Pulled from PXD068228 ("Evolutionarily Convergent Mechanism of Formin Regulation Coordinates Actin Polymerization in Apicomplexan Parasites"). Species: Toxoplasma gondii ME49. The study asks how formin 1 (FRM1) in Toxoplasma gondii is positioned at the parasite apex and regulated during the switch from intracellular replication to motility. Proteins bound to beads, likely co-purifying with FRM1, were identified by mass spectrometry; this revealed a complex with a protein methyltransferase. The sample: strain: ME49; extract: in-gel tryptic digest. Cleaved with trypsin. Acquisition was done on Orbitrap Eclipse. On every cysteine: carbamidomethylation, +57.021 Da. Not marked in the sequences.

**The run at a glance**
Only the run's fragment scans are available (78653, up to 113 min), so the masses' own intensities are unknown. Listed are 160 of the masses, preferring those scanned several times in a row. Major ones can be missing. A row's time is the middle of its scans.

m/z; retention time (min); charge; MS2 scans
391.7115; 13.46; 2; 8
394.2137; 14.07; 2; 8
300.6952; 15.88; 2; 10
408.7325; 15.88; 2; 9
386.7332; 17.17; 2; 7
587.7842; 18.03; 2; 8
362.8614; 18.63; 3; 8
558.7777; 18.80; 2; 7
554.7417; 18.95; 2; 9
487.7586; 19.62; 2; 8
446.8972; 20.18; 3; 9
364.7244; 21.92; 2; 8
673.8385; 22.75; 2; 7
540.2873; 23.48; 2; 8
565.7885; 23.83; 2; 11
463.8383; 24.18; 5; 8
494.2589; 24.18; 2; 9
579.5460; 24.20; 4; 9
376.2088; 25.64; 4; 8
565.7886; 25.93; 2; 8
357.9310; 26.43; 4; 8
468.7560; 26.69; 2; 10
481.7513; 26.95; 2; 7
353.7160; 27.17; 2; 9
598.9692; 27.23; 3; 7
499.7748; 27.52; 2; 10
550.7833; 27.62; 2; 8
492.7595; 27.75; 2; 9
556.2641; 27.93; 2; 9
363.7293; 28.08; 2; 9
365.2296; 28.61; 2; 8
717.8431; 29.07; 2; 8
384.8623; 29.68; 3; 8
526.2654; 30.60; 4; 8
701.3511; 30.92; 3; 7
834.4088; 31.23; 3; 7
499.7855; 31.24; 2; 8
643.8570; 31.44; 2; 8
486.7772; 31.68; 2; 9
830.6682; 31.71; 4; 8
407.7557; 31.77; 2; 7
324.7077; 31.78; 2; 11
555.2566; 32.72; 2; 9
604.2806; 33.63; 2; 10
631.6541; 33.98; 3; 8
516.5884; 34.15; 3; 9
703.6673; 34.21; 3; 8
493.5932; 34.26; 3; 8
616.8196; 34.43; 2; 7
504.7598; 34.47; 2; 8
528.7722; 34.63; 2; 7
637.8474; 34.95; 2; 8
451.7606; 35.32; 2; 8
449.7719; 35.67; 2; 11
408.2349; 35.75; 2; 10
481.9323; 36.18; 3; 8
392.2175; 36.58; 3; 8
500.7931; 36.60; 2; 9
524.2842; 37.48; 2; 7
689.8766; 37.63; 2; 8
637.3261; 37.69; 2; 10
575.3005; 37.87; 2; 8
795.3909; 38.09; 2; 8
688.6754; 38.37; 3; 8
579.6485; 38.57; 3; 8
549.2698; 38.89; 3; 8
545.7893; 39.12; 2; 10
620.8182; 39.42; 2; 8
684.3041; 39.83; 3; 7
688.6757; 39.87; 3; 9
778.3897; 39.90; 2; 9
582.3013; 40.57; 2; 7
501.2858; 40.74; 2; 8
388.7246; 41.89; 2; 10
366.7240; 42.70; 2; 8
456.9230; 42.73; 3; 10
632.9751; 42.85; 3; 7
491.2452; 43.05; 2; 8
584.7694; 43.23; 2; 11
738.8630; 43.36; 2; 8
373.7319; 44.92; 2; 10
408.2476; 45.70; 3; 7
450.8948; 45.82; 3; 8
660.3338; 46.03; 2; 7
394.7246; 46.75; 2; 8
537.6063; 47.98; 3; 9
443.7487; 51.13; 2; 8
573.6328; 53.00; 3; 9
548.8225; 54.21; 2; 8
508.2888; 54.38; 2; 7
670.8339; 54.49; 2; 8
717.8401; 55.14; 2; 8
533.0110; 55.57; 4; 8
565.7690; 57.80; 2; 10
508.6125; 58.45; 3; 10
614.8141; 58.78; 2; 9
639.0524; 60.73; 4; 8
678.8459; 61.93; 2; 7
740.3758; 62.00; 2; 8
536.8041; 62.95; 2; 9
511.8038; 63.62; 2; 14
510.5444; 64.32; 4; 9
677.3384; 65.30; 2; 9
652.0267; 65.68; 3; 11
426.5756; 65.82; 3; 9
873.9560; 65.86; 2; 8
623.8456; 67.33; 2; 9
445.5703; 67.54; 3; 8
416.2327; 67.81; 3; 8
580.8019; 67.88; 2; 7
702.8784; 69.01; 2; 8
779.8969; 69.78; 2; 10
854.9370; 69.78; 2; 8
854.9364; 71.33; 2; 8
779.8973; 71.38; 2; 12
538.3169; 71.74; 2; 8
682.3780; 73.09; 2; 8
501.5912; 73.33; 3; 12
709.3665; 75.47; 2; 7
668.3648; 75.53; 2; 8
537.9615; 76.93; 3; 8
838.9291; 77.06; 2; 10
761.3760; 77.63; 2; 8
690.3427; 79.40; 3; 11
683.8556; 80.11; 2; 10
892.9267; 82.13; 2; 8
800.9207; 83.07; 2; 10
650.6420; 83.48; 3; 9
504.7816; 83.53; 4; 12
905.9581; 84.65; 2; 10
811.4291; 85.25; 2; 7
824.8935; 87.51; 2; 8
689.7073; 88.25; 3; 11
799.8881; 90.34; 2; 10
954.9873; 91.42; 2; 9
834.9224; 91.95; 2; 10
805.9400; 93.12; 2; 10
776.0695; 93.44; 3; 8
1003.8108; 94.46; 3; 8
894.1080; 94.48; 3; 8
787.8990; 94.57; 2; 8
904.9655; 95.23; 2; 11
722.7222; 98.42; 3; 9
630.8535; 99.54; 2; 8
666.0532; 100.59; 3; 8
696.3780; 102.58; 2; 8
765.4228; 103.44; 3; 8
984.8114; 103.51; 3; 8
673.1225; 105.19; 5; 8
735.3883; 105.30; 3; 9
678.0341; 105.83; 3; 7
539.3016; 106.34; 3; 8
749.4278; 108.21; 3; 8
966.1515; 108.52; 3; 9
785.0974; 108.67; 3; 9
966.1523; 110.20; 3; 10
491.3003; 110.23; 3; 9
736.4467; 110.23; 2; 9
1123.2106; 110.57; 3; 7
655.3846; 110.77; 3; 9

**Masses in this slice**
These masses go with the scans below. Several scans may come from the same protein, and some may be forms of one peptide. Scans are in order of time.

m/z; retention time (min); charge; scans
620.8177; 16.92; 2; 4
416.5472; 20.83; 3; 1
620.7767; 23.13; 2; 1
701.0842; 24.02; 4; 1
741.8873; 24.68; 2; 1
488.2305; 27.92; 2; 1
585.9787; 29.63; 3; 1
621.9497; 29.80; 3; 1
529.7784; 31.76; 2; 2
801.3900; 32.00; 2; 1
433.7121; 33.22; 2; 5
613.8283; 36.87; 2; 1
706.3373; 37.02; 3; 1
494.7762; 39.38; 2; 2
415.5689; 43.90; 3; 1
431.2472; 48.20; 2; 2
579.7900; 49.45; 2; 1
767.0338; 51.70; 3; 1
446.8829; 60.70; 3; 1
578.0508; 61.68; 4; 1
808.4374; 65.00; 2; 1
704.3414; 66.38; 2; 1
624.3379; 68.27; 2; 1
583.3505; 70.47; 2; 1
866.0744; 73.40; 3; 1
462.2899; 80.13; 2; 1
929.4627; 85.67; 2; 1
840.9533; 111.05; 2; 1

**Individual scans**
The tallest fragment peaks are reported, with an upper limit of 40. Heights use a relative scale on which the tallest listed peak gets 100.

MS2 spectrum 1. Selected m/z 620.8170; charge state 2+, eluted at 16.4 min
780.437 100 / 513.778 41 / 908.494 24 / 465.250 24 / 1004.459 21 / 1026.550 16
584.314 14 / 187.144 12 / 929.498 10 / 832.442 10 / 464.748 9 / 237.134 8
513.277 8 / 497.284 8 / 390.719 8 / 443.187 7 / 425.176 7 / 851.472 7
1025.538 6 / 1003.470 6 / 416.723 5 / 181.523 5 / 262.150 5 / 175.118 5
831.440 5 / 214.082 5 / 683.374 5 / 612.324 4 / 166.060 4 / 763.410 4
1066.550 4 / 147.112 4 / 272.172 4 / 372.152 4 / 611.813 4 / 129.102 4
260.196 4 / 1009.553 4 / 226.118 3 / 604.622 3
Fragment matches: 780.437 -> y7, 908.494 -> y9, 584.314 -> y5, 497.284 -> y4, 390.719 -> y7++, 443.187 -> b6-H2O, 851.472 -> y8, 175.118 -> y1, 214.082 -> b3-H2O, 683.374 -> y6, 763.410 -> y7-NH3, 1066.550 -> y11, 272.172 -> y2, 372.152 -> b5-H2O, 611.813 -> parent-H2O++, 1009.553 -> y10, 226.118 -> int. PQ
Candidates, best first:
1) SSGTGAPVSPQPR (99%)
Source protein: PHD-finger domain-containing protein (TGME49_224260, S8EU48)

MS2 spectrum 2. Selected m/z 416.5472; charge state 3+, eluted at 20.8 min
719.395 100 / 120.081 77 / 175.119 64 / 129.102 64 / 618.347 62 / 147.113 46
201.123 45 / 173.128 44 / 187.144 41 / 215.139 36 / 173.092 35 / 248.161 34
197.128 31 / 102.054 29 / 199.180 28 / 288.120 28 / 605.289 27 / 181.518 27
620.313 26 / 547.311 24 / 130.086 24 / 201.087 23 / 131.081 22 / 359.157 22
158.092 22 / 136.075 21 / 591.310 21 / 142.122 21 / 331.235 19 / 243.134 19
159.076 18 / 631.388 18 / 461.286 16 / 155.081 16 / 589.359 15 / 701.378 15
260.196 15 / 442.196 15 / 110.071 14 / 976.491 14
Fragment matches: 129.102 -> y1-H2O, 147.113 -> y1, 102.054 -> imm(E), 130.086 -> y1-NH3, 131.081 -> a2, 159.076 -> b2, 461.286 -> y3, 976.491 -> y7
Candidates, best first:
1) ASLEEQEWKK (70%)
2) anything else (30%)
Source protein: PHD-finger domain-containing protein (TGME49_224260, S8EU48), if the peptide is right

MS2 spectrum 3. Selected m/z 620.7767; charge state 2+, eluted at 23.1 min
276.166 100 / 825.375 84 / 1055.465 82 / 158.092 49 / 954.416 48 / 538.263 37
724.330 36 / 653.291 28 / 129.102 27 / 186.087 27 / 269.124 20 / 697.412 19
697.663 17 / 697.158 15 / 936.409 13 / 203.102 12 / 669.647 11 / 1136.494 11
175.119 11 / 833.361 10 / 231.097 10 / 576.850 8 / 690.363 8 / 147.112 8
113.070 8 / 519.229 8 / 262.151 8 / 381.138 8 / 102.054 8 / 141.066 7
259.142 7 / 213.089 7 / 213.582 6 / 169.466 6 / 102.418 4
Fragment matches: 276.166 -> y2, 825.375 -> y7, 1055.465 -> y9, 158.092 -> a2, 954.416 -> y8, 538.263 -> y4, 724.330 -> y6, 653.291 -> y5, 186.087 -> b2, 269.124 -> b3-H2O, 936.409 -> y8-H2O, 203.102 -> int. TE-CO, 175.119 -> y1, 231.097 -> int. TE, 519.229 -> y9-H2O++, 102.054 -> imm(E), 259.142 -> a3, 213.089 -> int. TE-H2O
Candidates, best first:
1) NATETADFDTR (99%)
Source protein: PHD-finger domain-containing protein (TGME49_224260, S8EU48)

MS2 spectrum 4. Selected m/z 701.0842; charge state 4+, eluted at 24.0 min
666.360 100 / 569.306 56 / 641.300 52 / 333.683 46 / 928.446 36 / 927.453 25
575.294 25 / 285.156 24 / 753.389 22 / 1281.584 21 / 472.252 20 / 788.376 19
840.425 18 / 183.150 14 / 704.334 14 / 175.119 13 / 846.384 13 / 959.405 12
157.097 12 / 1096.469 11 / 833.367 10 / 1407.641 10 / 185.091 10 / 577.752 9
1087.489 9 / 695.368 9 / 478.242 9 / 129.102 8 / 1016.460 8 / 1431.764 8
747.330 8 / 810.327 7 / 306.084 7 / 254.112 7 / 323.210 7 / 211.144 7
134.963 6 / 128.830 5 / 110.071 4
Fragment matches: 666.360 -> y6, 569.306 -> y5, 641.300 -> y12++, 333.683 -> y6++, 928.446 -> y17++, 927.453 -> y9, 575.294 -> int. PPKHD, 285.156 -> y5++, 753.389 -> y7, 1281.584 -> y12, 472.252 -> y4, 788.376 -> b8, 840.425 -> y8, 183.150 -> a2, 175.119 -> y1, 157.097 -> int. PS-CO, 185.091 -> int. PS, 1087.489 -> y10, 478.242 -> int. PKHD, 1016.460 -> b20-NH3++, 323.210 -> int. PPK, 211.144 -> b2, 110.071 -> imm(H)
Candidates, best first:
1) LPSSSTTNASPPKHDPPCSSSPPPAER (90%)
Source protein: PHD-finger domain-containing protein (TGME49_224260, S8EU48)

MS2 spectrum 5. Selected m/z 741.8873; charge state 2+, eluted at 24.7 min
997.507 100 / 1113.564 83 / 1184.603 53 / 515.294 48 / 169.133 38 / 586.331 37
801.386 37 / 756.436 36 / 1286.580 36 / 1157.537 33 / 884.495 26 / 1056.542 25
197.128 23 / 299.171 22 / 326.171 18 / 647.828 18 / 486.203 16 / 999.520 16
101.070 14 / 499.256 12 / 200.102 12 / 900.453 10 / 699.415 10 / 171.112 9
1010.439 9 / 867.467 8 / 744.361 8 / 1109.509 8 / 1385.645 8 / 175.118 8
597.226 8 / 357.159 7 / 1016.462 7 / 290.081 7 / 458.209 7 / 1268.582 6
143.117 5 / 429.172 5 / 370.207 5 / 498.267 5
Fragment matches: 1113.564 -> y12, 1184.603 -> y13, 515.294 -> y5, 586.331 -> y6, 756.436 -> y8, 884.495 -> y9, 1056.542 -> y11, 299.171 -> b3, 647.828 -> y14-H2O++, 999.520 -> y10, 101.070 -> imm(Q), 200.102 -> int. AQ, 699.415 -> y7, 171.112 -> b2, 867.467 -> y9-NH3, 175.118 -> y1, 143.117 -> a2, 370.207 -> b4, 498.267 -> y5-NH3
Candidates, best first:
1) VAQAGGDQGLAPATAR (99%)
Source protein: PHD-finger domain-containing protein (TGME49_224260, S8EU48)
Looks chimeric with: PVECPVGGGQETPR (2+), giving 197.128 -> b2, 326.171 -> b3, 486.203 -> b4, 744.361 -> y7, 801.386 -> y8, 900.453 -> y9, 997.507 -> y10, 1157.537 -> y11, 1286.580 -> y12, 1385.645 -> y13

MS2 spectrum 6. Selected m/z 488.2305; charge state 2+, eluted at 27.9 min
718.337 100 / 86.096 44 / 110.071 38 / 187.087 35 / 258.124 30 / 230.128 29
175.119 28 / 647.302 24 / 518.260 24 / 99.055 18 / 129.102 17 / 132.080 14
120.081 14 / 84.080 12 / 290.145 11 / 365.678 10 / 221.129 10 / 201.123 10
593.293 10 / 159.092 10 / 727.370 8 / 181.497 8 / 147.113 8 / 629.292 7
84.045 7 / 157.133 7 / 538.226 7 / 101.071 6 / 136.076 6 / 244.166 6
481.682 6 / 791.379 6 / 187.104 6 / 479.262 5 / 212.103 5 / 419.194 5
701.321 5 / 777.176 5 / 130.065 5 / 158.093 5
Fragment matches: 718.337 -> y6, 258.124 -> b2, 230.128 -> a2, 175.119 -> y1, 647.302 -> y5, 518.260 -> y4, 290.145 -> y2, 159.092 -> imm(W), 629.292 -> y5-H2O, 84.045 -> imm(E-H2O), 419.194 -> y3, 701.321 -> y6-NH3, 158.093 -> y1-NH3
Candidates, best first:
1) AWAEVEDR (99%)
Source protein: PHD-finger domain-containing protein (TGME49_224260, S8EU48)

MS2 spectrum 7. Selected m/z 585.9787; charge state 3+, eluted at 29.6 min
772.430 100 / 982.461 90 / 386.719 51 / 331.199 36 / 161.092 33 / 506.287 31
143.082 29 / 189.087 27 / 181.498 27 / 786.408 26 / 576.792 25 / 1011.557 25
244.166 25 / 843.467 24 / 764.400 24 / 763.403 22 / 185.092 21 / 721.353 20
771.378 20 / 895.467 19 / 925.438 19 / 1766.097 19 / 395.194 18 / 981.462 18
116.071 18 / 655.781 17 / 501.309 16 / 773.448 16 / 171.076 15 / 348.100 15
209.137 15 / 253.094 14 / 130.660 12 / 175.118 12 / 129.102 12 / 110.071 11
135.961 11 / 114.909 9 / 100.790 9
Fragment matches: 772.430 -> y7, 386.719 -> y7++, 506.287 -> y10++, 1011.557 -> y10, 843.467 -> y8, 175.118 -> y1
Candidates, best first:
1) QSLTEVSPAAPTSSKPR (90%)
Source protein: PHD-finger domain-containing protein (TGME49_224260, S8EU48)

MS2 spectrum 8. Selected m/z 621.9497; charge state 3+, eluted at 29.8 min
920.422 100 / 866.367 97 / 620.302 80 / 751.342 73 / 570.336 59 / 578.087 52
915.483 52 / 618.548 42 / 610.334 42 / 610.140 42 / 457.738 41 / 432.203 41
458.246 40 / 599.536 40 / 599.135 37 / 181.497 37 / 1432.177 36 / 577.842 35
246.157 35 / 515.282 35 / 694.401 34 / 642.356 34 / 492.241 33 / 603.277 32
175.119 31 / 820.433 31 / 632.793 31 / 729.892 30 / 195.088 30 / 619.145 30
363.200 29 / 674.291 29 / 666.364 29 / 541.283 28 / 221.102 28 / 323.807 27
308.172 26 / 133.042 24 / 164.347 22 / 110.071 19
Fragment matches: 866.367 -> y7, 620.302 -> y5, 751.342 -> y6, 492.241 -> y4, 603.277 -> y5-NH3, 175.119 -> y1, 820.433 -> b9-H2O, 195.088 -> b2, 363.200 -> y3, 308.172 -> b3, 133.042 -> imm(C(cam)), 110.071 -> imm(H)
Candidates, best first:
1) GHLLTTAGSCDMQETSR (99%)
Source protein: PHD-finger domain-containing protein (TGME49_224260, S8EU48)

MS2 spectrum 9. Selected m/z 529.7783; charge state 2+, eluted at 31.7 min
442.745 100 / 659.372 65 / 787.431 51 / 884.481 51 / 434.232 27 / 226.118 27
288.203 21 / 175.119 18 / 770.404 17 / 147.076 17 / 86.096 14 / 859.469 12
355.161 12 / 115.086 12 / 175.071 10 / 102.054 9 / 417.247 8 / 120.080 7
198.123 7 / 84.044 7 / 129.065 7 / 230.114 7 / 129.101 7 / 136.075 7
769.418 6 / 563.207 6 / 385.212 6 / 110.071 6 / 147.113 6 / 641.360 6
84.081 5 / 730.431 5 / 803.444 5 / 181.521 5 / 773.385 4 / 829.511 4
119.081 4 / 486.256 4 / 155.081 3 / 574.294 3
Fragment matches: 442.745 -> y7++, 659.372 -> y5, 787.431 -> y6, 884.481 -> y7, 434.232 -> y7-NH3++, 226.118 -> int. PQ, 288.203 -> y2, 175.119 -> y1, 770.404 -> y6-NH3, 147.076 -> a2, 86.096 -> imm(L/I), 355.161 -> int. PQE, 175.071 -> b2, 102.054 -> imm(E), 417.247 -> y3, 198.123 -> int. PQ-CO, 84.044 -> imm(E-H2O), 769.418 -> y6-H2O, 385.212 -> y6-H2O++, 641.360 -> y5-H2O, 486.256 -> y8++
Candidates, best first:
1) SSPQELEIR (99%)
Source protein: PHD-finger domain-containing protein (TGME49_224260, S8EU48)

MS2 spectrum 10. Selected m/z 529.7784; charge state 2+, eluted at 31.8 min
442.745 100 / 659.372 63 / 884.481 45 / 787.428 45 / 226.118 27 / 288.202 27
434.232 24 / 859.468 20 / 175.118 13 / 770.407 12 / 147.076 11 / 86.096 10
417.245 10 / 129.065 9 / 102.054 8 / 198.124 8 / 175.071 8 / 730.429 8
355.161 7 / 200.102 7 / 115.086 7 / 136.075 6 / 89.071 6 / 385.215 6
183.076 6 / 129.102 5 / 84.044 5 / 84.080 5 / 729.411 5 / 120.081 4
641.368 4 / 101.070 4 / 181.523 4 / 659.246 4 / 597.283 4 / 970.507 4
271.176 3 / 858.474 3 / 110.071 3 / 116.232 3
The same precursor as scan 9 and at about the same time. Recurring here: scan 9's b2, y1, y2, y3, y5, y6, y7 and y7++.
Fragment matches: 442.745 -> y7++, 659.372 -> y5, 884.481 -> y7, 787.428 -> y6, 226.118 -> int. PQ, 288.202 -> y2, 434.232 -> y7-NH3++, 175.118 -> y1, 770.407 -> y6-NH3, 147.076 -> a2, 86.096 -> imm(L/I), 417.245 -> y3, 102.054 -> imm(E), 198.124 -> int. PQ-CO, 175.071 -> b2, 355.161 -> int. PQE, 385.215 -> y6-H2O++, 84.044 -> imm(E-H2O), 101.070 -> imm(Q), 597.283 -> int. PQELE, 271.176 -> y2-NH3
Candidates, best first:
1) SSPQELEIR (99%)
Source protein: PHD-finger domain-containing protein (TGME49_224260, S8EU48)

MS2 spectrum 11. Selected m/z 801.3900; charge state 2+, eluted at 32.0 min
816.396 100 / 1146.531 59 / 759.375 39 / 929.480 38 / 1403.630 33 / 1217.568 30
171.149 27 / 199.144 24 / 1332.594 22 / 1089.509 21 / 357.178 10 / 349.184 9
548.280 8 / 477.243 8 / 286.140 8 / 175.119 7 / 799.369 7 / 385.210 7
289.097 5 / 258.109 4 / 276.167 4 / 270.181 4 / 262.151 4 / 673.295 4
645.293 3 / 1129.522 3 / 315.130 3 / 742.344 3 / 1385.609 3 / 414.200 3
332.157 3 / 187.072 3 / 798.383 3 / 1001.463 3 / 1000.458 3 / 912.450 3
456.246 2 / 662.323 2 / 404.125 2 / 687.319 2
Fragment matches: 816.396 -> y8, 1146.531 -> y11, 759.375 -> y7, 929.480 -> y9, 1403.630 -> y14, 1217.568 -> y12, 171.149 -> a2, 199.144 -> b2, 1332.594 -> y13, 1089.509 -> y10, 357.178 -> int. VADA, 349.184 -> y3, 548.280 -> y5, 477.243 -> y4, 286.140 -> int. VAD, 175.119 -> y1, 799.369 -> y8-NH3, 385.210 -> b4, 289.097 -> int. AGC, 258.109 -> int. ADA, 270.181 -> b3, 262.151 -> y2, 673.295 -> b7, 645.293 -> y6-NH3, 315.130 -> int. ADAG, 742.344 -> y7-NH3, 332.157 -> y3-NH3, 187.072 -> int. AD, 798.383 -> y8-H2O, 912.450 -> y9-NH3, 456.246 -> b5, 662.323 -> y6, 404.125 -> int. DAGC
Candidates, best first:
1) VVADAGCLGPNAQSSR (99%)
Source protein: PHD-finger domain-containing protein (TGME49_224260, S8EU48)

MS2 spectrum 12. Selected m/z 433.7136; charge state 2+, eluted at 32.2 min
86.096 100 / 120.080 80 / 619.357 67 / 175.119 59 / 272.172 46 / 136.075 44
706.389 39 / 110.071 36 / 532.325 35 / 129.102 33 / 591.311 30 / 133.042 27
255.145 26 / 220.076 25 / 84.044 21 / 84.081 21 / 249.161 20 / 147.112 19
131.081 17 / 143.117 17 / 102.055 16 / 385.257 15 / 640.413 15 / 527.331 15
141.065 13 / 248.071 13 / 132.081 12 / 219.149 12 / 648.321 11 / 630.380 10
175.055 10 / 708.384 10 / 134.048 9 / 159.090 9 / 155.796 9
Fragment matches: 86.096 -> imm(L/I), 120.080 -> imm(F), 619.357 -> y5, 175.119 -> y1, 272.172 -> y2, 706.389 -> y6, 532.325 -> y4, 133.042 -> a1, 255.145 -> y2-NH3, 220.076 -> a2, 385.257 -> y3, 248.071 -> b2
Candidates, best first:
1) CSSFLPR (99%)
Source protein: PHD-finger domain-containing protein (TGME49_224260, S8EU48)

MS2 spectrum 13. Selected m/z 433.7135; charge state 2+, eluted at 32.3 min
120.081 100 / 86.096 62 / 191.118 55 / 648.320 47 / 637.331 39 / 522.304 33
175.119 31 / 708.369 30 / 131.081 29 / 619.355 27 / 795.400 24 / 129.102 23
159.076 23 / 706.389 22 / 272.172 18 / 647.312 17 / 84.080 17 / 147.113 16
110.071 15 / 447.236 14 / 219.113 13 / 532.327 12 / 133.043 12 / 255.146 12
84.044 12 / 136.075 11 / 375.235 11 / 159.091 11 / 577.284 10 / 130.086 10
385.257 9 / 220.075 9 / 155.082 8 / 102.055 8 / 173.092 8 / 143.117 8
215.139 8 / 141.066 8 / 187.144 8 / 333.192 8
Same precursor as scan 12 and at about the same time. The peaks in common include that scan's y1, y2, y3, y4, y5 and y6.
Fragment matches: 120.081 -> imm(F), 86.096 -> imm(L/I), 175.119 -> y1, 619.355 -> y5, 706.389 -> y6, 272.172 -> y2, 532.327 -> y4, 133.043 -> a1, 255.146 -> y2-NH3, 385.257 -> y3, 220.075 -> a2
Candidates, best first:
1) CSSFLPR (99%)
Source protein: PHD-finger domain-containing protein (TGME49_224260, S8EU48)

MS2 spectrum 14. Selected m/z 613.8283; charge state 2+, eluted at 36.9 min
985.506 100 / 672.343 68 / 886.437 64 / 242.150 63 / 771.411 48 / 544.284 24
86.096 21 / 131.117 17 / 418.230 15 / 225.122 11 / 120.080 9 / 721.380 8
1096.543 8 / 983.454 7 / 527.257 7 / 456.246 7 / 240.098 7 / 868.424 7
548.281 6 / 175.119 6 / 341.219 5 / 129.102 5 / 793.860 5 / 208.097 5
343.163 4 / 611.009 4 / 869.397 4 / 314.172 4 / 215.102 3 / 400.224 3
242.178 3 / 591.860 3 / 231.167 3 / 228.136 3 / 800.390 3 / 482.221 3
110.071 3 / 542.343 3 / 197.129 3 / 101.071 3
Fragment matches: 985.506 -> y10, 672.343 -> y7, 886.437 -> y9, 242.150 -> b2, 771.411 -> y8, 544.284 -> y5, 86.096 -> imm(L/I), 225.122 -> b2-NH3, 1096.543 -> y11-NH3, 527.257 -> y5-NH3, 456.246 -> b4, 868.424 -> y9-H2O, 548.281 -> y11-H2O++, 175.119 -> y1, 341.219 -> b3, 343.163 -> int. QVD, 314.172 -> int. VDV, 215.102 -> int. VD, 228.136 -> int. QV, 101.071 -> imm(Q)
Candidates, best first:
1) LQVDVGAPQGSR (99%)
Source protein: PHD-finger domain-containing protein (TGME49_224260, S8EU48)

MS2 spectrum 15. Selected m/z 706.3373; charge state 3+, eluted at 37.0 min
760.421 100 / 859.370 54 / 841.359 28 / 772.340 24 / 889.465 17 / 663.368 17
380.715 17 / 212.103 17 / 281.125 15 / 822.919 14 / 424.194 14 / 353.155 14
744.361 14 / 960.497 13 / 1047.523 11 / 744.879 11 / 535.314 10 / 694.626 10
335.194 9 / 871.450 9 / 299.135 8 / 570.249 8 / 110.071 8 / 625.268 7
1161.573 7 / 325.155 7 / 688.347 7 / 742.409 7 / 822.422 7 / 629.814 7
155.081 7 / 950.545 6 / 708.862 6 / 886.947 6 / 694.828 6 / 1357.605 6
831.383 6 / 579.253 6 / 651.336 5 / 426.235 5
Fragment matches: 760.421 -> y8, 859.370 -> b10, 841.359 -> b10-H2O, 772.340 -> b9, 889.465 -> y9, 663.368 -> y7, 380.715 -> y8++, 212.103 -> int. PN, 281.125 -> int. SPN-H2O, 424.194 -> b5, 353.155 -> b4, 960.497 -> y10, 1047.523 -> y11, 535.314 -> y5, 335.194 -> y3, 871.450 -> y9-H2O, 299.135 -> int. SPN, 570.249 -> b13-H2O++, 110.071 -> imm(H), 625.268 -> b8, 1161.573 -> y12, 742.409 -> y8-H2O, 629.814 -> y13++, 155.081 -> int. PG, 579.253 -> b13++, 426.235 -> int. PGASL
Candidates, best first:
1) SGAHASGGFSPNSAEPGASLTSK (99%)
Source protein: PHD-finger domain-containing protein (TGME49_224260, S8EU48)

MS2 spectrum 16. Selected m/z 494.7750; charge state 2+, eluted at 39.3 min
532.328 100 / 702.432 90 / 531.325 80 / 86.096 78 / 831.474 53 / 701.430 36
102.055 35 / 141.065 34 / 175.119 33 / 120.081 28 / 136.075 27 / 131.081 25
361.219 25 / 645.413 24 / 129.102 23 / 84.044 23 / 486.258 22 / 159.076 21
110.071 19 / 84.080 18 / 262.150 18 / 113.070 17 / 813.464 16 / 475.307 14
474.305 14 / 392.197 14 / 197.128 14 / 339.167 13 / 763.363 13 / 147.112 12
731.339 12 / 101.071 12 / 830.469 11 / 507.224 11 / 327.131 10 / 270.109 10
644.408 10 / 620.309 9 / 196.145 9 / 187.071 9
Fragment matches: 531.325 -> y5, 86.096 -> imm(L/I), 701.430 -> y7, 102.055 -> imm(E), 141.065 -> b2-H2O, 175.119 -> y1, 131.081 -> a2, 361.219 -> y3, 84.044 -> imm(E-H2O), 486.258 -> parent-NH3++, 159.076 -> b2, 262.150 -> y2, 474.305 -> y4, 830.469 -> y8, 327.131 -> b4-H2O, 270.109 -> b3-H2O, 644.408 -> y6, 187.071 -> int. EG
Candidates, best first:
1) GTEGLGLVSR (99%)
Source protein: PHD-finger domain-containing protein (TGME49_224260, S8EU48)

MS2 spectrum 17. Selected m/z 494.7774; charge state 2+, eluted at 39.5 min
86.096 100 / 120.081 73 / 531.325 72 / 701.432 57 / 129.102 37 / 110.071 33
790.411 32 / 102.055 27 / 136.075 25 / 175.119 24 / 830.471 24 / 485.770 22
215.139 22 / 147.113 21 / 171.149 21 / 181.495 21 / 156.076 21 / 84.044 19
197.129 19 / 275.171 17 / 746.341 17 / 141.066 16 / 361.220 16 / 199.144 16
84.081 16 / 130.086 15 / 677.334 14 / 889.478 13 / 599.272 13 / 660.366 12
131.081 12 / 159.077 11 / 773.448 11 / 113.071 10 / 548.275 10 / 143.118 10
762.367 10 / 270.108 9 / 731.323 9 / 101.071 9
Same precursor as scan 16 and at about the same time. The peaks in common include scan 16's b2, y1, y3, y5, y7 and y8.
Fragment matches: 86.096 -> imm(L/I), 531.325 -> y5, 701.432 -> y7, 102.055 -> imm(E), 175.119 -> y1, 830.471 -> y8, 485.770 -> parent-H2O++, 84.044 -> imm(E-H2O), 141.066 -> b2-H2O, 361.220 -> y3, 131.081 -> a2, 159.077 -> b2, 270.108 -> b3-H2O
Candidates, best first:
1) GTEGLGLVSR (99%)
Source protein: PHD-finger domain-containing protein (TGME49_224260, S8EU48)

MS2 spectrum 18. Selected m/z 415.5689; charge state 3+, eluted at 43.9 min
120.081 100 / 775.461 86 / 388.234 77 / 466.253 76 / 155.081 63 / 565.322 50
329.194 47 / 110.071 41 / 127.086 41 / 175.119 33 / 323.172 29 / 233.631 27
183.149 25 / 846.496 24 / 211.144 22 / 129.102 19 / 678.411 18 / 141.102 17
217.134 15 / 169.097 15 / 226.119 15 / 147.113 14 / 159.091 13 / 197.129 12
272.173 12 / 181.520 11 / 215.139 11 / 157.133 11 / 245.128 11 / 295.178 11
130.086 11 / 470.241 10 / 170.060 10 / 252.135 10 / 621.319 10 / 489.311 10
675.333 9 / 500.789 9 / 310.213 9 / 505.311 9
Fragment matches: 120.081 -> imm(F), 775.461 -> y7, 388.234 -> y7++, 466.253 -> y4, 155.081 -> int. PG, 565.322 -> y5, 329.194 -> y3, 110.071 -> imm(H), 127.086 -> int. PG-CO, 175.119 -> y1, 323.172 -> int. PGPA, 233.631 -> y4++, 183.149 -> int. PI-CO, 846.496 -> y8, 211.144 -> int. PI, 678.411 -> y6, 141.102 -> int. PA-CO, 217.134 -> a2, 169.097 -> int. PA, 226.119 -> int. GPA, 272.173 -> y2, 245.128 -> b2, 470.241 -> b5, 252.135 -> int. PGP, 500.789 -> y10++, 310.213 -> int. PIV
Candidates, best first:
1) FPGPAPIVHGPR (99%)
Source protein: PHD-finger domain-containing protein (TGME49_224260, S8EU48)

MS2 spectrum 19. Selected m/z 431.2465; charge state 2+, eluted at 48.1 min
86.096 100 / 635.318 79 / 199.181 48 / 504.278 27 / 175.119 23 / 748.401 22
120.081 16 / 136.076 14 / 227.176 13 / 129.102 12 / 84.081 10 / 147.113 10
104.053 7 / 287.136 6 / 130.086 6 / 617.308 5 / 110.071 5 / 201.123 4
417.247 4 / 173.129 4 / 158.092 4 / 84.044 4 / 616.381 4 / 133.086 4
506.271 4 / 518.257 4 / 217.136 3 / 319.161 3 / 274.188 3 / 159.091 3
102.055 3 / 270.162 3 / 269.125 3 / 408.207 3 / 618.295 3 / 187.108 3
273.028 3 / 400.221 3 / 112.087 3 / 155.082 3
Fragment matches: 86.096 -> imm(L/I), 635.318 -> y5, 199.181 -> a2, 504.278 -> y4, 175.119 -> y1, 748.401 -> y6, 227.176 -> b2, 104.053 -> imm(M), 287.136 -> y2-NH3, 617.308 -> y5-H2O, 201.123 -> int. SI, 417.247 -> y3, 173.129 -> int. SI-CO, 158.092 -> y1-NH3, 84.044 -> imm(E-H2O), 102.055 -> imm(E), 618.295 -> y5-NH3, 400.221 -> y3-NH3, 112.087 -> imm(R-NH3)
Candidates, best first:
1) LLMSIER (99%)
Source protein: PHD-finger domain-containing protein (TGME49_224260, S8EU48)

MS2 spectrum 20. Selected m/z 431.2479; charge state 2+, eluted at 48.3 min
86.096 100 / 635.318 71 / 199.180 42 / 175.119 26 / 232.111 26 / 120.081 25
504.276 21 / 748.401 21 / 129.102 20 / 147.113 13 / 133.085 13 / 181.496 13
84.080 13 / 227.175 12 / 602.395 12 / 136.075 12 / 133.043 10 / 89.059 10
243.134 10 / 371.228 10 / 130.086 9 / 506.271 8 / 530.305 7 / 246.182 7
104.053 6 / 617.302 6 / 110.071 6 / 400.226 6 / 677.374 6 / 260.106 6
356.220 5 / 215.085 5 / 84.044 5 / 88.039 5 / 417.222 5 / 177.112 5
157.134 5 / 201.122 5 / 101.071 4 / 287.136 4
The same precursor as scan 19 and at about the same time. The peaks in common include scan 19's b2, y1, y4, y5 and y6.
Fragment matches: 86.096 -> imm(L/I), 635.318 -> y5, 199.180 -> a2, 175.119 -> y1, 504.276 -> y4, 748.401 -> y6, 227.175 -> b2, 243.134 -> int. IE, 104.053 -> imm(M), 617.302 -> y5-H2O, 84.044 -> imm(E-H2O), 201.122 -> int. SI, 287.136 -> y2-NH3
Candidates, best first:
1) LLMSIER (95%)
Source protein: PHD-finger domain-containing protein (TGME49_224260, S8EU48)

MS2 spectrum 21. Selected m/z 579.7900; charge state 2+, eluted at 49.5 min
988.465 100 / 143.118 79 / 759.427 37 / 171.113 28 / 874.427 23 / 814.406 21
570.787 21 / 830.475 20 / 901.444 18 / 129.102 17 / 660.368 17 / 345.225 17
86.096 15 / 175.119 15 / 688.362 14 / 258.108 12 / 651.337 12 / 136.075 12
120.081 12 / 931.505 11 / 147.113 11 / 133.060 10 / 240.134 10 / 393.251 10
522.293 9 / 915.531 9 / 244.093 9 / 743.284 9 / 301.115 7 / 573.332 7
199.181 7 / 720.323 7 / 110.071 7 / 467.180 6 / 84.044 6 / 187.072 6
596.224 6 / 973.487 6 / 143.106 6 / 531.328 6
Fragment matches: 988.465 -> y8, 143.118 -> a2, 171.113 -> b2, 814.406 -> y6, 570.787 -> parent-H2O++, 901.444 -> y7, 129.102 -> y1-H2O, 651.337 -> y5, 136.075 -> imm(Y), 120.081 -> imm(F), 147.113 -> y1, 240.134 -> b3-H2O, 393.251 -> y3, 522.293 -> y4, 467.180 -> int. SSYE, 84.044 -> imm(E-H2O)
Candidates, best first:
1) AVSSYEEFVK (99%)
Source protein: PHD-finger domain-containing protein (TGME49_224260, S8EU48)

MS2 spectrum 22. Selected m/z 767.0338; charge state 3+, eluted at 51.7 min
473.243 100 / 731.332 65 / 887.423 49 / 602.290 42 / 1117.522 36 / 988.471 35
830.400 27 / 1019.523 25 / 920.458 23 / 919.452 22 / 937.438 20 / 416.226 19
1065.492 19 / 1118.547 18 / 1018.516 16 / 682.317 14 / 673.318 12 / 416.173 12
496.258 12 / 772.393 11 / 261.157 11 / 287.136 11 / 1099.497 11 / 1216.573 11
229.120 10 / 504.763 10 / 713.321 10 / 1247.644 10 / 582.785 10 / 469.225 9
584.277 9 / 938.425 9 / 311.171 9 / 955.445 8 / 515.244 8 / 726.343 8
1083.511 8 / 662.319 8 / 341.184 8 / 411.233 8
Fragment matches: 473.243 -> y5, 731.332 -> y7, 887.423 -> y9, 602.290 -> y6, 1117.522 -> y11, 988.471 -> y10, 830.400 -> y8, 416.226 -> y4, 1065.492 -> b13-H2O, 496.258 -> b7, 1099.497 -> y11-H2O, 1216.573 -> y12, 229.120 -> int. VE, 713.321 -> y7-H2O, 584.277 -> y6-H2O, 311.171 -> int. PGGV, 1083.511 -> b13
Candidates, best first:
1) GAPGGVGQADTATVETGVEEGPSGR (90%)
Source protein: PHD-finger domain-containing protein (TGME49_224260, S8EU48)

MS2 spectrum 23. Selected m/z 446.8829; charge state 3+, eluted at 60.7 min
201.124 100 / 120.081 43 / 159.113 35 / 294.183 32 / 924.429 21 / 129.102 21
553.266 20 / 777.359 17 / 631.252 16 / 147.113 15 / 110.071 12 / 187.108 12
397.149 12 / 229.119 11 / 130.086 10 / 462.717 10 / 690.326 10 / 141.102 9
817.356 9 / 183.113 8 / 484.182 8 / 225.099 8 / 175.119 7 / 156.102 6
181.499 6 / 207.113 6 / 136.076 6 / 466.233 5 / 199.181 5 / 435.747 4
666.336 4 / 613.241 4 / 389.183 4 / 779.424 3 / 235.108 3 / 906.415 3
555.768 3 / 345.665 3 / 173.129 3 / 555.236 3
Fragment matches: 201.124 -> a2, 120.081 -> imm(F), 159.113 -> int. SV-CO, 294.183 -> y2, 924.429 -> y8, 129.102 -> y1-H2O, 553.266 -> y5, 777.359 -> y7, 147.113 -> y1, 110.071 -> imm(H), 187.108 -> int. SV, 397.149 -> int. HSGD, 229.119 -> b2, 130.086 -> y1-NH3, 462.717 -> y8++, 690.326 -> y6, 225.099 -> int. SH, 207.113 -> int. FS-CO, 466.233 -> y4, 389.183 -> y7++, 235.108 -> int. FS, 906.415 -> y8-H2O, 555.768 -> y10++, 345.665 -> y6++
Candidates, best first:
1) DLSVFSHSGDFK (99%)
Source protein: PHD-finger domain-containing protein (TGME49_224260, S8EU48)

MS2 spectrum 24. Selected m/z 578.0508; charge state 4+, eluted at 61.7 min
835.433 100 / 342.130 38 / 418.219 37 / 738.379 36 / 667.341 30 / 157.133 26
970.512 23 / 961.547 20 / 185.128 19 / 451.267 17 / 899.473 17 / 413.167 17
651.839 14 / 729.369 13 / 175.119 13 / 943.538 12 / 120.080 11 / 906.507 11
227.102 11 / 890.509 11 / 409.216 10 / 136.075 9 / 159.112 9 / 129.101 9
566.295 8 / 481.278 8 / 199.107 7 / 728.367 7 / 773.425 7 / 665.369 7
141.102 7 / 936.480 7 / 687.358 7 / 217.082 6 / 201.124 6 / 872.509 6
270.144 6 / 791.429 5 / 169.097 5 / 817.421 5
Fragment matches: 835.433 -> y7, 342.130 -> int. PED, 418.219 -> y7++, 738.379 -> y6, 667.341 -> y5, 961.547 -> b9, 451.267 -> y3, 413.167 -> int. APED, 651.839 -> b12++, 729.369 -> b14-NH3++, 175.119 -> y1, 943.538 -> b9-H2O, 227.102 -> int. PE, 890.509 -> b8, 409.216 -> y7-H2O++, 136.075 -> imm(Y), 566.295 -> y4, 481.278 -> b9++, 199.107 -> int. TP, 773.425 -> b7-H2O, 141.102 -> int. AP-CO, 936.480 -> y8, 687.358 -> b13++, 217.082 -> int. TD, 201.124 -> int. SL, 270.144 -> int. ATP, 169.097 -> int. AP, 817.421 -> y7-H2O
Candidates, best first:
1) EKHPVSLVAPEDATPATDYIR (99%)
Source protein: PHD-finger domain-containing protein (TGME49_224260, S8EU48)

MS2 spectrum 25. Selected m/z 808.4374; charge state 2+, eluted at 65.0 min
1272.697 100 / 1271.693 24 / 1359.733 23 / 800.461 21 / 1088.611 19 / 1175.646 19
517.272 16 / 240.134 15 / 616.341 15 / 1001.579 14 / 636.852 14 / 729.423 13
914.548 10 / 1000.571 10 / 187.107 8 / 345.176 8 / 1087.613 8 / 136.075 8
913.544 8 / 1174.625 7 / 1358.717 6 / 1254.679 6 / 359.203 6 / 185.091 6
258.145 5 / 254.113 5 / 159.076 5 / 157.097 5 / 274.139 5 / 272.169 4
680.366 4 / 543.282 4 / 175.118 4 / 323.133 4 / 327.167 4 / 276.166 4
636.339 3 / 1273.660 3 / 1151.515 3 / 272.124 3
Fragment matches: 1271.693 -> y13, 800.461 -> y8, 517.272 -> y5, 240.134 -> b3-H2O, 616.341 -> y6, 729.423 -> y7, 1000.571 -> y10, 187.107 -> int. SV, 345.176 -> b4, 1087.613 -> y11, 913.544 -> y9, 1174.625 -> y12, 1358.717 -> y14, 1254.679 -> y13-NH3, 359.203 -> y3, 185.091 -> int. SP, 258.145 -> b3, 254.113 -> int. SPS-H2O, 159.076 -> b2, 157.097 -> int. SP-CO, 274.139 -> int. SVS, 272.169 -> y2, 175.118 -> y1, 327.167 -> b4-H2O, 272.124 -> int. SPS
Candidates, best first:
1) ASVSPSSSLALVSASPR (99%)
Source protein: PHD-finger domain-containing protein (TGME49_224260, S8EU48)

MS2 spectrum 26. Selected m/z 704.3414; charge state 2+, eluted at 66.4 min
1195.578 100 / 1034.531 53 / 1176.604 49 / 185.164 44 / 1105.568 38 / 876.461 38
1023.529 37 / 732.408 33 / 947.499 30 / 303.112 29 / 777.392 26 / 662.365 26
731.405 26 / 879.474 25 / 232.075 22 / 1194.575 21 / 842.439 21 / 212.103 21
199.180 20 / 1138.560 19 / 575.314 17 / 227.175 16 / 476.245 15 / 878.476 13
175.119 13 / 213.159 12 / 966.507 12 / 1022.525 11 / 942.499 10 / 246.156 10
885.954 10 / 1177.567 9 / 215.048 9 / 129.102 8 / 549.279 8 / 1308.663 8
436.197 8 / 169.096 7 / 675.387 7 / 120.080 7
Fragment matches: 1034.531 -> y9, 1176.604 -> y11, 1105.568 -> y10, 876.461 -> y7, 947.499 -> y8, 303.112 -> b3, 777.392 -> y6, 662.365 -> y5, 232.075 -> b2, 175.119 -> y1, 549.279 -> y4, 436.197 -> y3
Candidates, best first:
1) ACAASAVDLLTCR (99%)
Source protein: PHD-finger domain-containing protein (TGME49_224260, S8EU48)

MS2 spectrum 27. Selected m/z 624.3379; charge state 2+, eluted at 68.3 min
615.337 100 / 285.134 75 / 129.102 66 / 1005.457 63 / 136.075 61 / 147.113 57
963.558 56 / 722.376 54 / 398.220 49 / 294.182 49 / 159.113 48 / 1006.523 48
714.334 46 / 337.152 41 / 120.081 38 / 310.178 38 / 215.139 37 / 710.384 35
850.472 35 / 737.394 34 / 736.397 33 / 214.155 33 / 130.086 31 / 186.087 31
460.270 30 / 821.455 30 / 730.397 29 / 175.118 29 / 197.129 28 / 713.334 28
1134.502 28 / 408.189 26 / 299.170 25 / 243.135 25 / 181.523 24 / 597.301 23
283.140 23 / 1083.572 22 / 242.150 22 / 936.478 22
Fragment matches: 615.337 -> parent-H2O++, 129.102 -> y1-H2O, 147.113 -> y1, 722.376 -> y6, 294.182 -> y2, 1006.523 -> y9, 120.081 -> imm(F), 214.155 -> a2, 130.086 -> y1-NH3, 821.455 -> y7, 299.170 -> b3, 242.150 -> b2, 936.478 -> b9-H2O
Candidates, best first:
1) QLGQVAELDFK (99%)
Source protein: PHD-finger domain-containing protein (TGME49_224260, S8EU48)

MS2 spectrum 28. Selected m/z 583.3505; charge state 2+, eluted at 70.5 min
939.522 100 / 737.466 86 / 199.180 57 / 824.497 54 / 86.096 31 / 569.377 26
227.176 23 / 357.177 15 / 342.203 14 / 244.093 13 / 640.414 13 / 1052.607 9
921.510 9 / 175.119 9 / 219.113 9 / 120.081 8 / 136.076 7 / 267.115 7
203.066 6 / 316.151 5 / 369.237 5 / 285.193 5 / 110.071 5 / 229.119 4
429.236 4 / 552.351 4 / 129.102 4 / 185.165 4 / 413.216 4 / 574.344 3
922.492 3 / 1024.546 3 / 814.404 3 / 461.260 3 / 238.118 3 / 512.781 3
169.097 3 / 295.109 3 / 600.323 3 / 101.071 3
Fragment matches: 939.522 -> y9, 737.466 -> y7, 199.180 -> a2, 824.497 -> y8, 86.096 -> imm(L/I), 569.377 -> y5, 227.176 -> b2, 342.203 -> b3, 640.414 -> y6, 1052.607 -> y10, 921.510 -> y9-H2O, 175.119 -> y1, 203.066 -> int. DS, 316.151 -> int. LDS, 369.237 -> y7++, 285.193 -> y5++, 229.119 -> int. LD, 429.236 -> b4, 552.351 -> y5-NH3, 574.344 -> parent-H2O++, 922.492 -> y9-NH3, 461.260 -> y9-H2O++, 169.097 -> int. PA
Candidates, best first:
1) LLDSPAPLAIR (99%)
Source protein: PHD-finger domain-containing protein (TGME49_224260, S8EU48)

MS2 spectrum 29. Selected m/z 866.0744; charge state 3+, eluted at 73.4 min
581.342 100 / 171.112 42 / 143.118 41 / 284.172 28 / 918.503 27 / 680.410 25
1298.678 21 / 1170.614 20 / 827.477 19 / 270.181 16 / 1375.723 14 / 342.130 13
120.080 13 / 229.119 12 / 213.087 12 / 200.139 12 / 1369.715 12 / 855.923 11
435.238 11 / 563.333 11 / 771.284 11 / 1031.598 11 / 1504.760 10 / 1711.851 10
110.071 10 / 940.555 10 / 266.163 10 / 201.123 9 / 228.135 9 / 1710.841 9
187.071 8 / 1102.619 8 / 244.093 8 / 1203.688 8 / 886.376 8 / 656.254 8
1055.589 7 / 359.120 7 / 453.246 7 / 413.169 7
Fragment matches: 581.342 -> y5, 171.112 -> b2, 143.118 -> a2, 284.172 -> y2, 680.410 -> y6, 1298.678 -> y12, 1170.614 -> y10, 827.477 -> y7, 270.181 -> b3, 342.130 -> int. EDP, 120.080 -> imm(F), 229.119 -> int. VE, 213.087 -> int. DP, 1369.715 -> y13, 855.923 -> y16++, 435.238 -> int. PTVH, 563.333 -> y5-H2O, 1711.851 -> y16 isotope, 110.071 -> imm(H), 940.555 -> y8, 266.163 -> y2-H2O, 201.123 -> int. TV, 1710.841 -> y16, 187.071 -> int. EG, 244.093 -> int. EGG, 886.376 -> b9, 1055.589 -> y9, 359.120 -> int. GADD, 413.169 -> int. PDEA
Candidates, best first:
1) AVVEGGEEDPDEAGADDLFVPTVHK (99%)
Source protein: PHD-finger domain-containing protein (TGME49_224260, S8EU48)

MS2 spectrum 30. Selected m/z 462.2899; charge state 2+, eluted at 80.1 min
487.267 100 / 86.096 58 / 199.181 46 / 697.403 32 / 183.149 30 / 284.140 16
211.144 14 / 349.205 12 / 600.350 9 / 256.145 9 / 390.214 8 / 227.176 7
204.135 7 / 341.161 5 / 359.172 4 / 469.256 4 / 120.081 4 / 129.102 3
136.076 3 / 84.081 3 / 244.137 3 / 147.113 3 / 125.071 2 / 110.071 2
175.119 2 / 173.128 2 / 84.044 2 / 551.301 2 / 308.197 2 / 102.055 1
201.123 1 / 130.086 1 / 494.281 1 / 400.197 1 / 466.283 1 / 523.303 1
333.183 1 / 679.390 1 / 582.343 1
Fragment matches: 487.267 -> y4, 86.096 -> imm(L/I), 199.181 -> a2, 697.403 -> y6, 183.149 -> int. IP-CO, 284.140 -> int. PW, 211.144 -> int. IP, 349.205 -> y6++, 600.350 -> y5, 256.145 -> int. PW-CO, 390.214 -> y3, 227.176 -> b2, 204.135 -> y2, 341.161 -> int. PWG, 469.256 -> y4-H2O, 129.102 -> y1-H2O, 84.081 -> imm(K-NH3), 244.137 -> y4++, 147.113 -> y1, 551.301 -> int. PLPWG, 308.197 -> int. PLP, 130.086 -> y1-NH3
Candidates, best first:
1) LIPLPWGK (99%)
Source protein: PHD-finger domain-containing protein (TGME49_224260, S8EU48)

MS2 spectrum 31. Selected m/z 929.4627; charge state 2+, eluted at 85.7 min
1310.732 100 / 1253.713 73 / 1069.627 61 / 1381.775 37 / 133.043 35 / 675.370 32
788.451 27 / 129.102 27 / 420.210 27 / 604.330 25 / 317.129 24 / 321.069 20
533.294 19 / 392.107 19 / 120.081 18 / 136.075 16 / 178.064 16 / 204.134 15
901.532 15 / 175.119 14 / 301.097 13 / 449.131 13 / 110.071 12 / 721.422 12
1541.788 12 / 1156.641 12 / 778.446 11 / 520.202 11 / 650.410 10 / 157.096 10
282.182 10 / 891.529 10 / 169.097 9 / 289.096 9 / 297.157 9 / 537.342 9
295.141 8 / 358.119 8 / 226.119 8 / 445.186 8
Fragment matches: 1310.732 -> y14, 1253.713 -> y13, 1069.627 -> y11, 1381.775 -> y15, 133.043 -> imm(C(cam)), 675.370 -> y7, 788.451 -> y8, 129.102 -> a2, 420.210 -> y4, 604.330 -> y6, 317.129 -> b3, 321.069 -> int. CC, 533.294 -> y5, 392.107 -> int. CCA, 204.134 -> y2, 901.532 -> y9, 449.131 -> int. CCAG, 1541.788 -> y16, 1156.641 -> y12, 157.096 -> b2, 282.182 -> int. PAL, 169.097 -> int. PA, 289.096 -> int. CAG, 537.342 -> int. PALLAA, 226.119 -> int. AGP
Candidates, best first:
1) GVCCAGPSPALLAALSEGK (99%)
Source protein: PHD-finger domain-containing protein (TGME49_224260, S8EU48)

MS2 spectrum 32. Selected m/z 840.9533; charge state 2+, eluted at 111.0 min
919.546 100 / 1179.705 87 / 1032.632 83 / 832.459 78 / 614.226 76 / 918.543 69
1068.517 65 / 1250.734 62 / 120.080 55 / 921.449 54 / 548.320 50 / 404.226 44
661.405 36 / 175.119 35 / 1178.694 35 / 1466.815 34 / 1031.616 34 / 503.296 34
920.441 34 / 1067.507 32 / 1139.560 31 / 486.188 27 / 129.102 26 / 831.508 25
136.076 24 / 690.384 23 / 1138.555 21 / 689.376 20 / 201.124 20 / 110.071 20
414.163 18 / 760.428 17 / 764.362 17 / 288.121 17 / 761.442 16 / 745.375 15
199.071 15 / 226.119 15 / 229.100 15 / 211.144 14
Fragment matches: 918.543 -> y8, 120.080 -> imm(F), 548.320 -> y4, 661.405 -> y5, 175.119 -> y1, 1178.694 -> y10, 1031.616 -> y9, 486.188 -> b5-NH3, 831.508 -> y7, 136.076 -> imm(Y), 414.163 -> b4-H2O, 288.121 -> int. SEA, 199.071 -> b2-NH3
Candidates, best first:
1) QSSEAFLSAVLPYLR (99%)
Source protein: PHD-finger domain-containing protein (TGME49_224260, S8EU48)

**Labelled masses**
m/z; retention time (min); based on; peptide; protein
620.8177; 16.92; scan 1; SSGTGAPVSPQPR; PHD-finger domain-containing protein (S8EU48)
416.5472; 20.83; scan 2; ASLEEQEWKK (uncertain); PHD-finger domain-containing protein (S8EU48), if the peptide is right
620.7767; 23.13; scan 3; NATETADFDTR; PHD-finger domain-containing protein (S8EU48)
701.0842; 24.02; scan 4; LPSSSTTNASPPKHDPPCSSSPPPAER; PHD-finger domain-containing protein (S8EU48)
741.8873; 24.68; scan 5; VAQAGGDQGLAPATAR; PHD-finger domain-containing protein (S8EU48)
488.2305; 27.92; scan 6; AWAEVEDR; PHD-finger domain-containing protein (S8EU48)
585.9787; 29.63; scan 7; QSLTEVSPAAPTSSKPR; PHD-finger domain-containing protein (S8EU48)
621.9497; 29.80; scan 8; GHLLTTAGSCDMQETSR; PHD-finger domain-containing protein (S8EU48)
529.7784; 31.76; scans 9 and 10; SSPQELEIR; PHD-finger domain-containing protein (S8EU48)
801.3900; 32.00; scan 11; VVADAGCLGPNAQSSR; PHD-finger domain-containing protein (S8EU48)
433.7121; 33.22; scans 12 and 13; CSSFLPR; PHD-finger domain-containing protein (S8EU48)
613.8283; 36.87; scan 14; LQVDVGAPQGSR; PHD-finger domain-containing protein (S8EU48)
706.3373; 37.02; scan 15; SGAHASGGFSPNSAEPGASLTSK; PHD-finger domain-containing protein (S8EU48)
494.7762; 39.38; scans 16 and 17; GTEGLGLVSR; PHD-finger domain-containing protein (S8EU48)
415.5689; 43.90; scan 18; FPGPAPIVHGPR; PHD-finger domain-containing protein (S8EU48)
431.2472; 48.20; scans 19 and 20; LLMSIER; PHD-finger domain-containing protein (S8EU48)
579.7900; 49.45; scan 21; AVSSYEEFVK; PHD-finger domain-containing protein (S8EU48)
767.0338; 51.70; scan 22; GAPGGVGQADTATVETGVEEGPSGR; PHD-finger domain-containing protein (S8EU48)
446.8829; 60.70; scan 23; DLSVFSHSGDFK; PHD-finger domain-containing protein (S8EU48)
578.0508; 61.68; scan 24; EKHPVSLVAPEDATPATDYIR; PHD-finger domain-containing protein (S8EU48)
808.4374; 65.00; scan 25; ASVSPSSSLALVSASPR; PHD-finger domain-containing protein (S8EU48)
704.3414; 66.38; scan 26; ACAASAVDLLTCR; PHD-finger domain-containing protein (S8EU48)
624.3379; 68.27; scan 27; QLGQVAELDFK; PHD-finger domain-containing protein (S8EU48)
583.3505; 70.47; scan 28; LLDSPAPLAIR; PHD-finger domain-containing protein (S8EU48)
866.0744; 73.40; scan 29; AVVEGGEEDPDEAGADDLFVPTVHK; PHD-finger domain-containing protein (S8EU48)
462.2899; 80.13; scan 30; LIPLPWGK; PHD-finger domain-containing protein (S8EU48)
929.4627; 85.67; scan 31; GVCCAGPSPALLAALSEGK; PHD-finger domain-containing protein (S8EU48)
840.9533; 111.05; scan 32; QSSEAFLSAVLPYLR; PHD-finger domain-containing protein (S8EU48)

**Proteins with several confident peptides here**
- Scans 1, 3, 4, 5, 6, 7, 8, 9, 10, 11, 12, 13, 14, 15, 16, 17, 18, 19, 20, 21, 22, 23, 24, 25, 26, 27, 28, 29, 30, 31 and 32: 27 peptides of PHD-finger domain-containing protein (TGME49_224260, S8EU48). These scans cover residues 71-85, 733-744, 886-910, 1016-1025, 1030-1046, 1140-1152, 1162-1195, 1222-1233, 1324-1350, 1758-1764, 1985-1992, 1998-2006, 2289-2299, 2341-2347, 2355-2362, 2447-2456, 2466-2481, 2653-2664, 2709-2724, 2891-2911, 2983-3005, 4117-4127, 4145-4169, 4303-4321, 4401-4411 and 4524-4536 of its 5657 residues. Scan 2 may belong here too.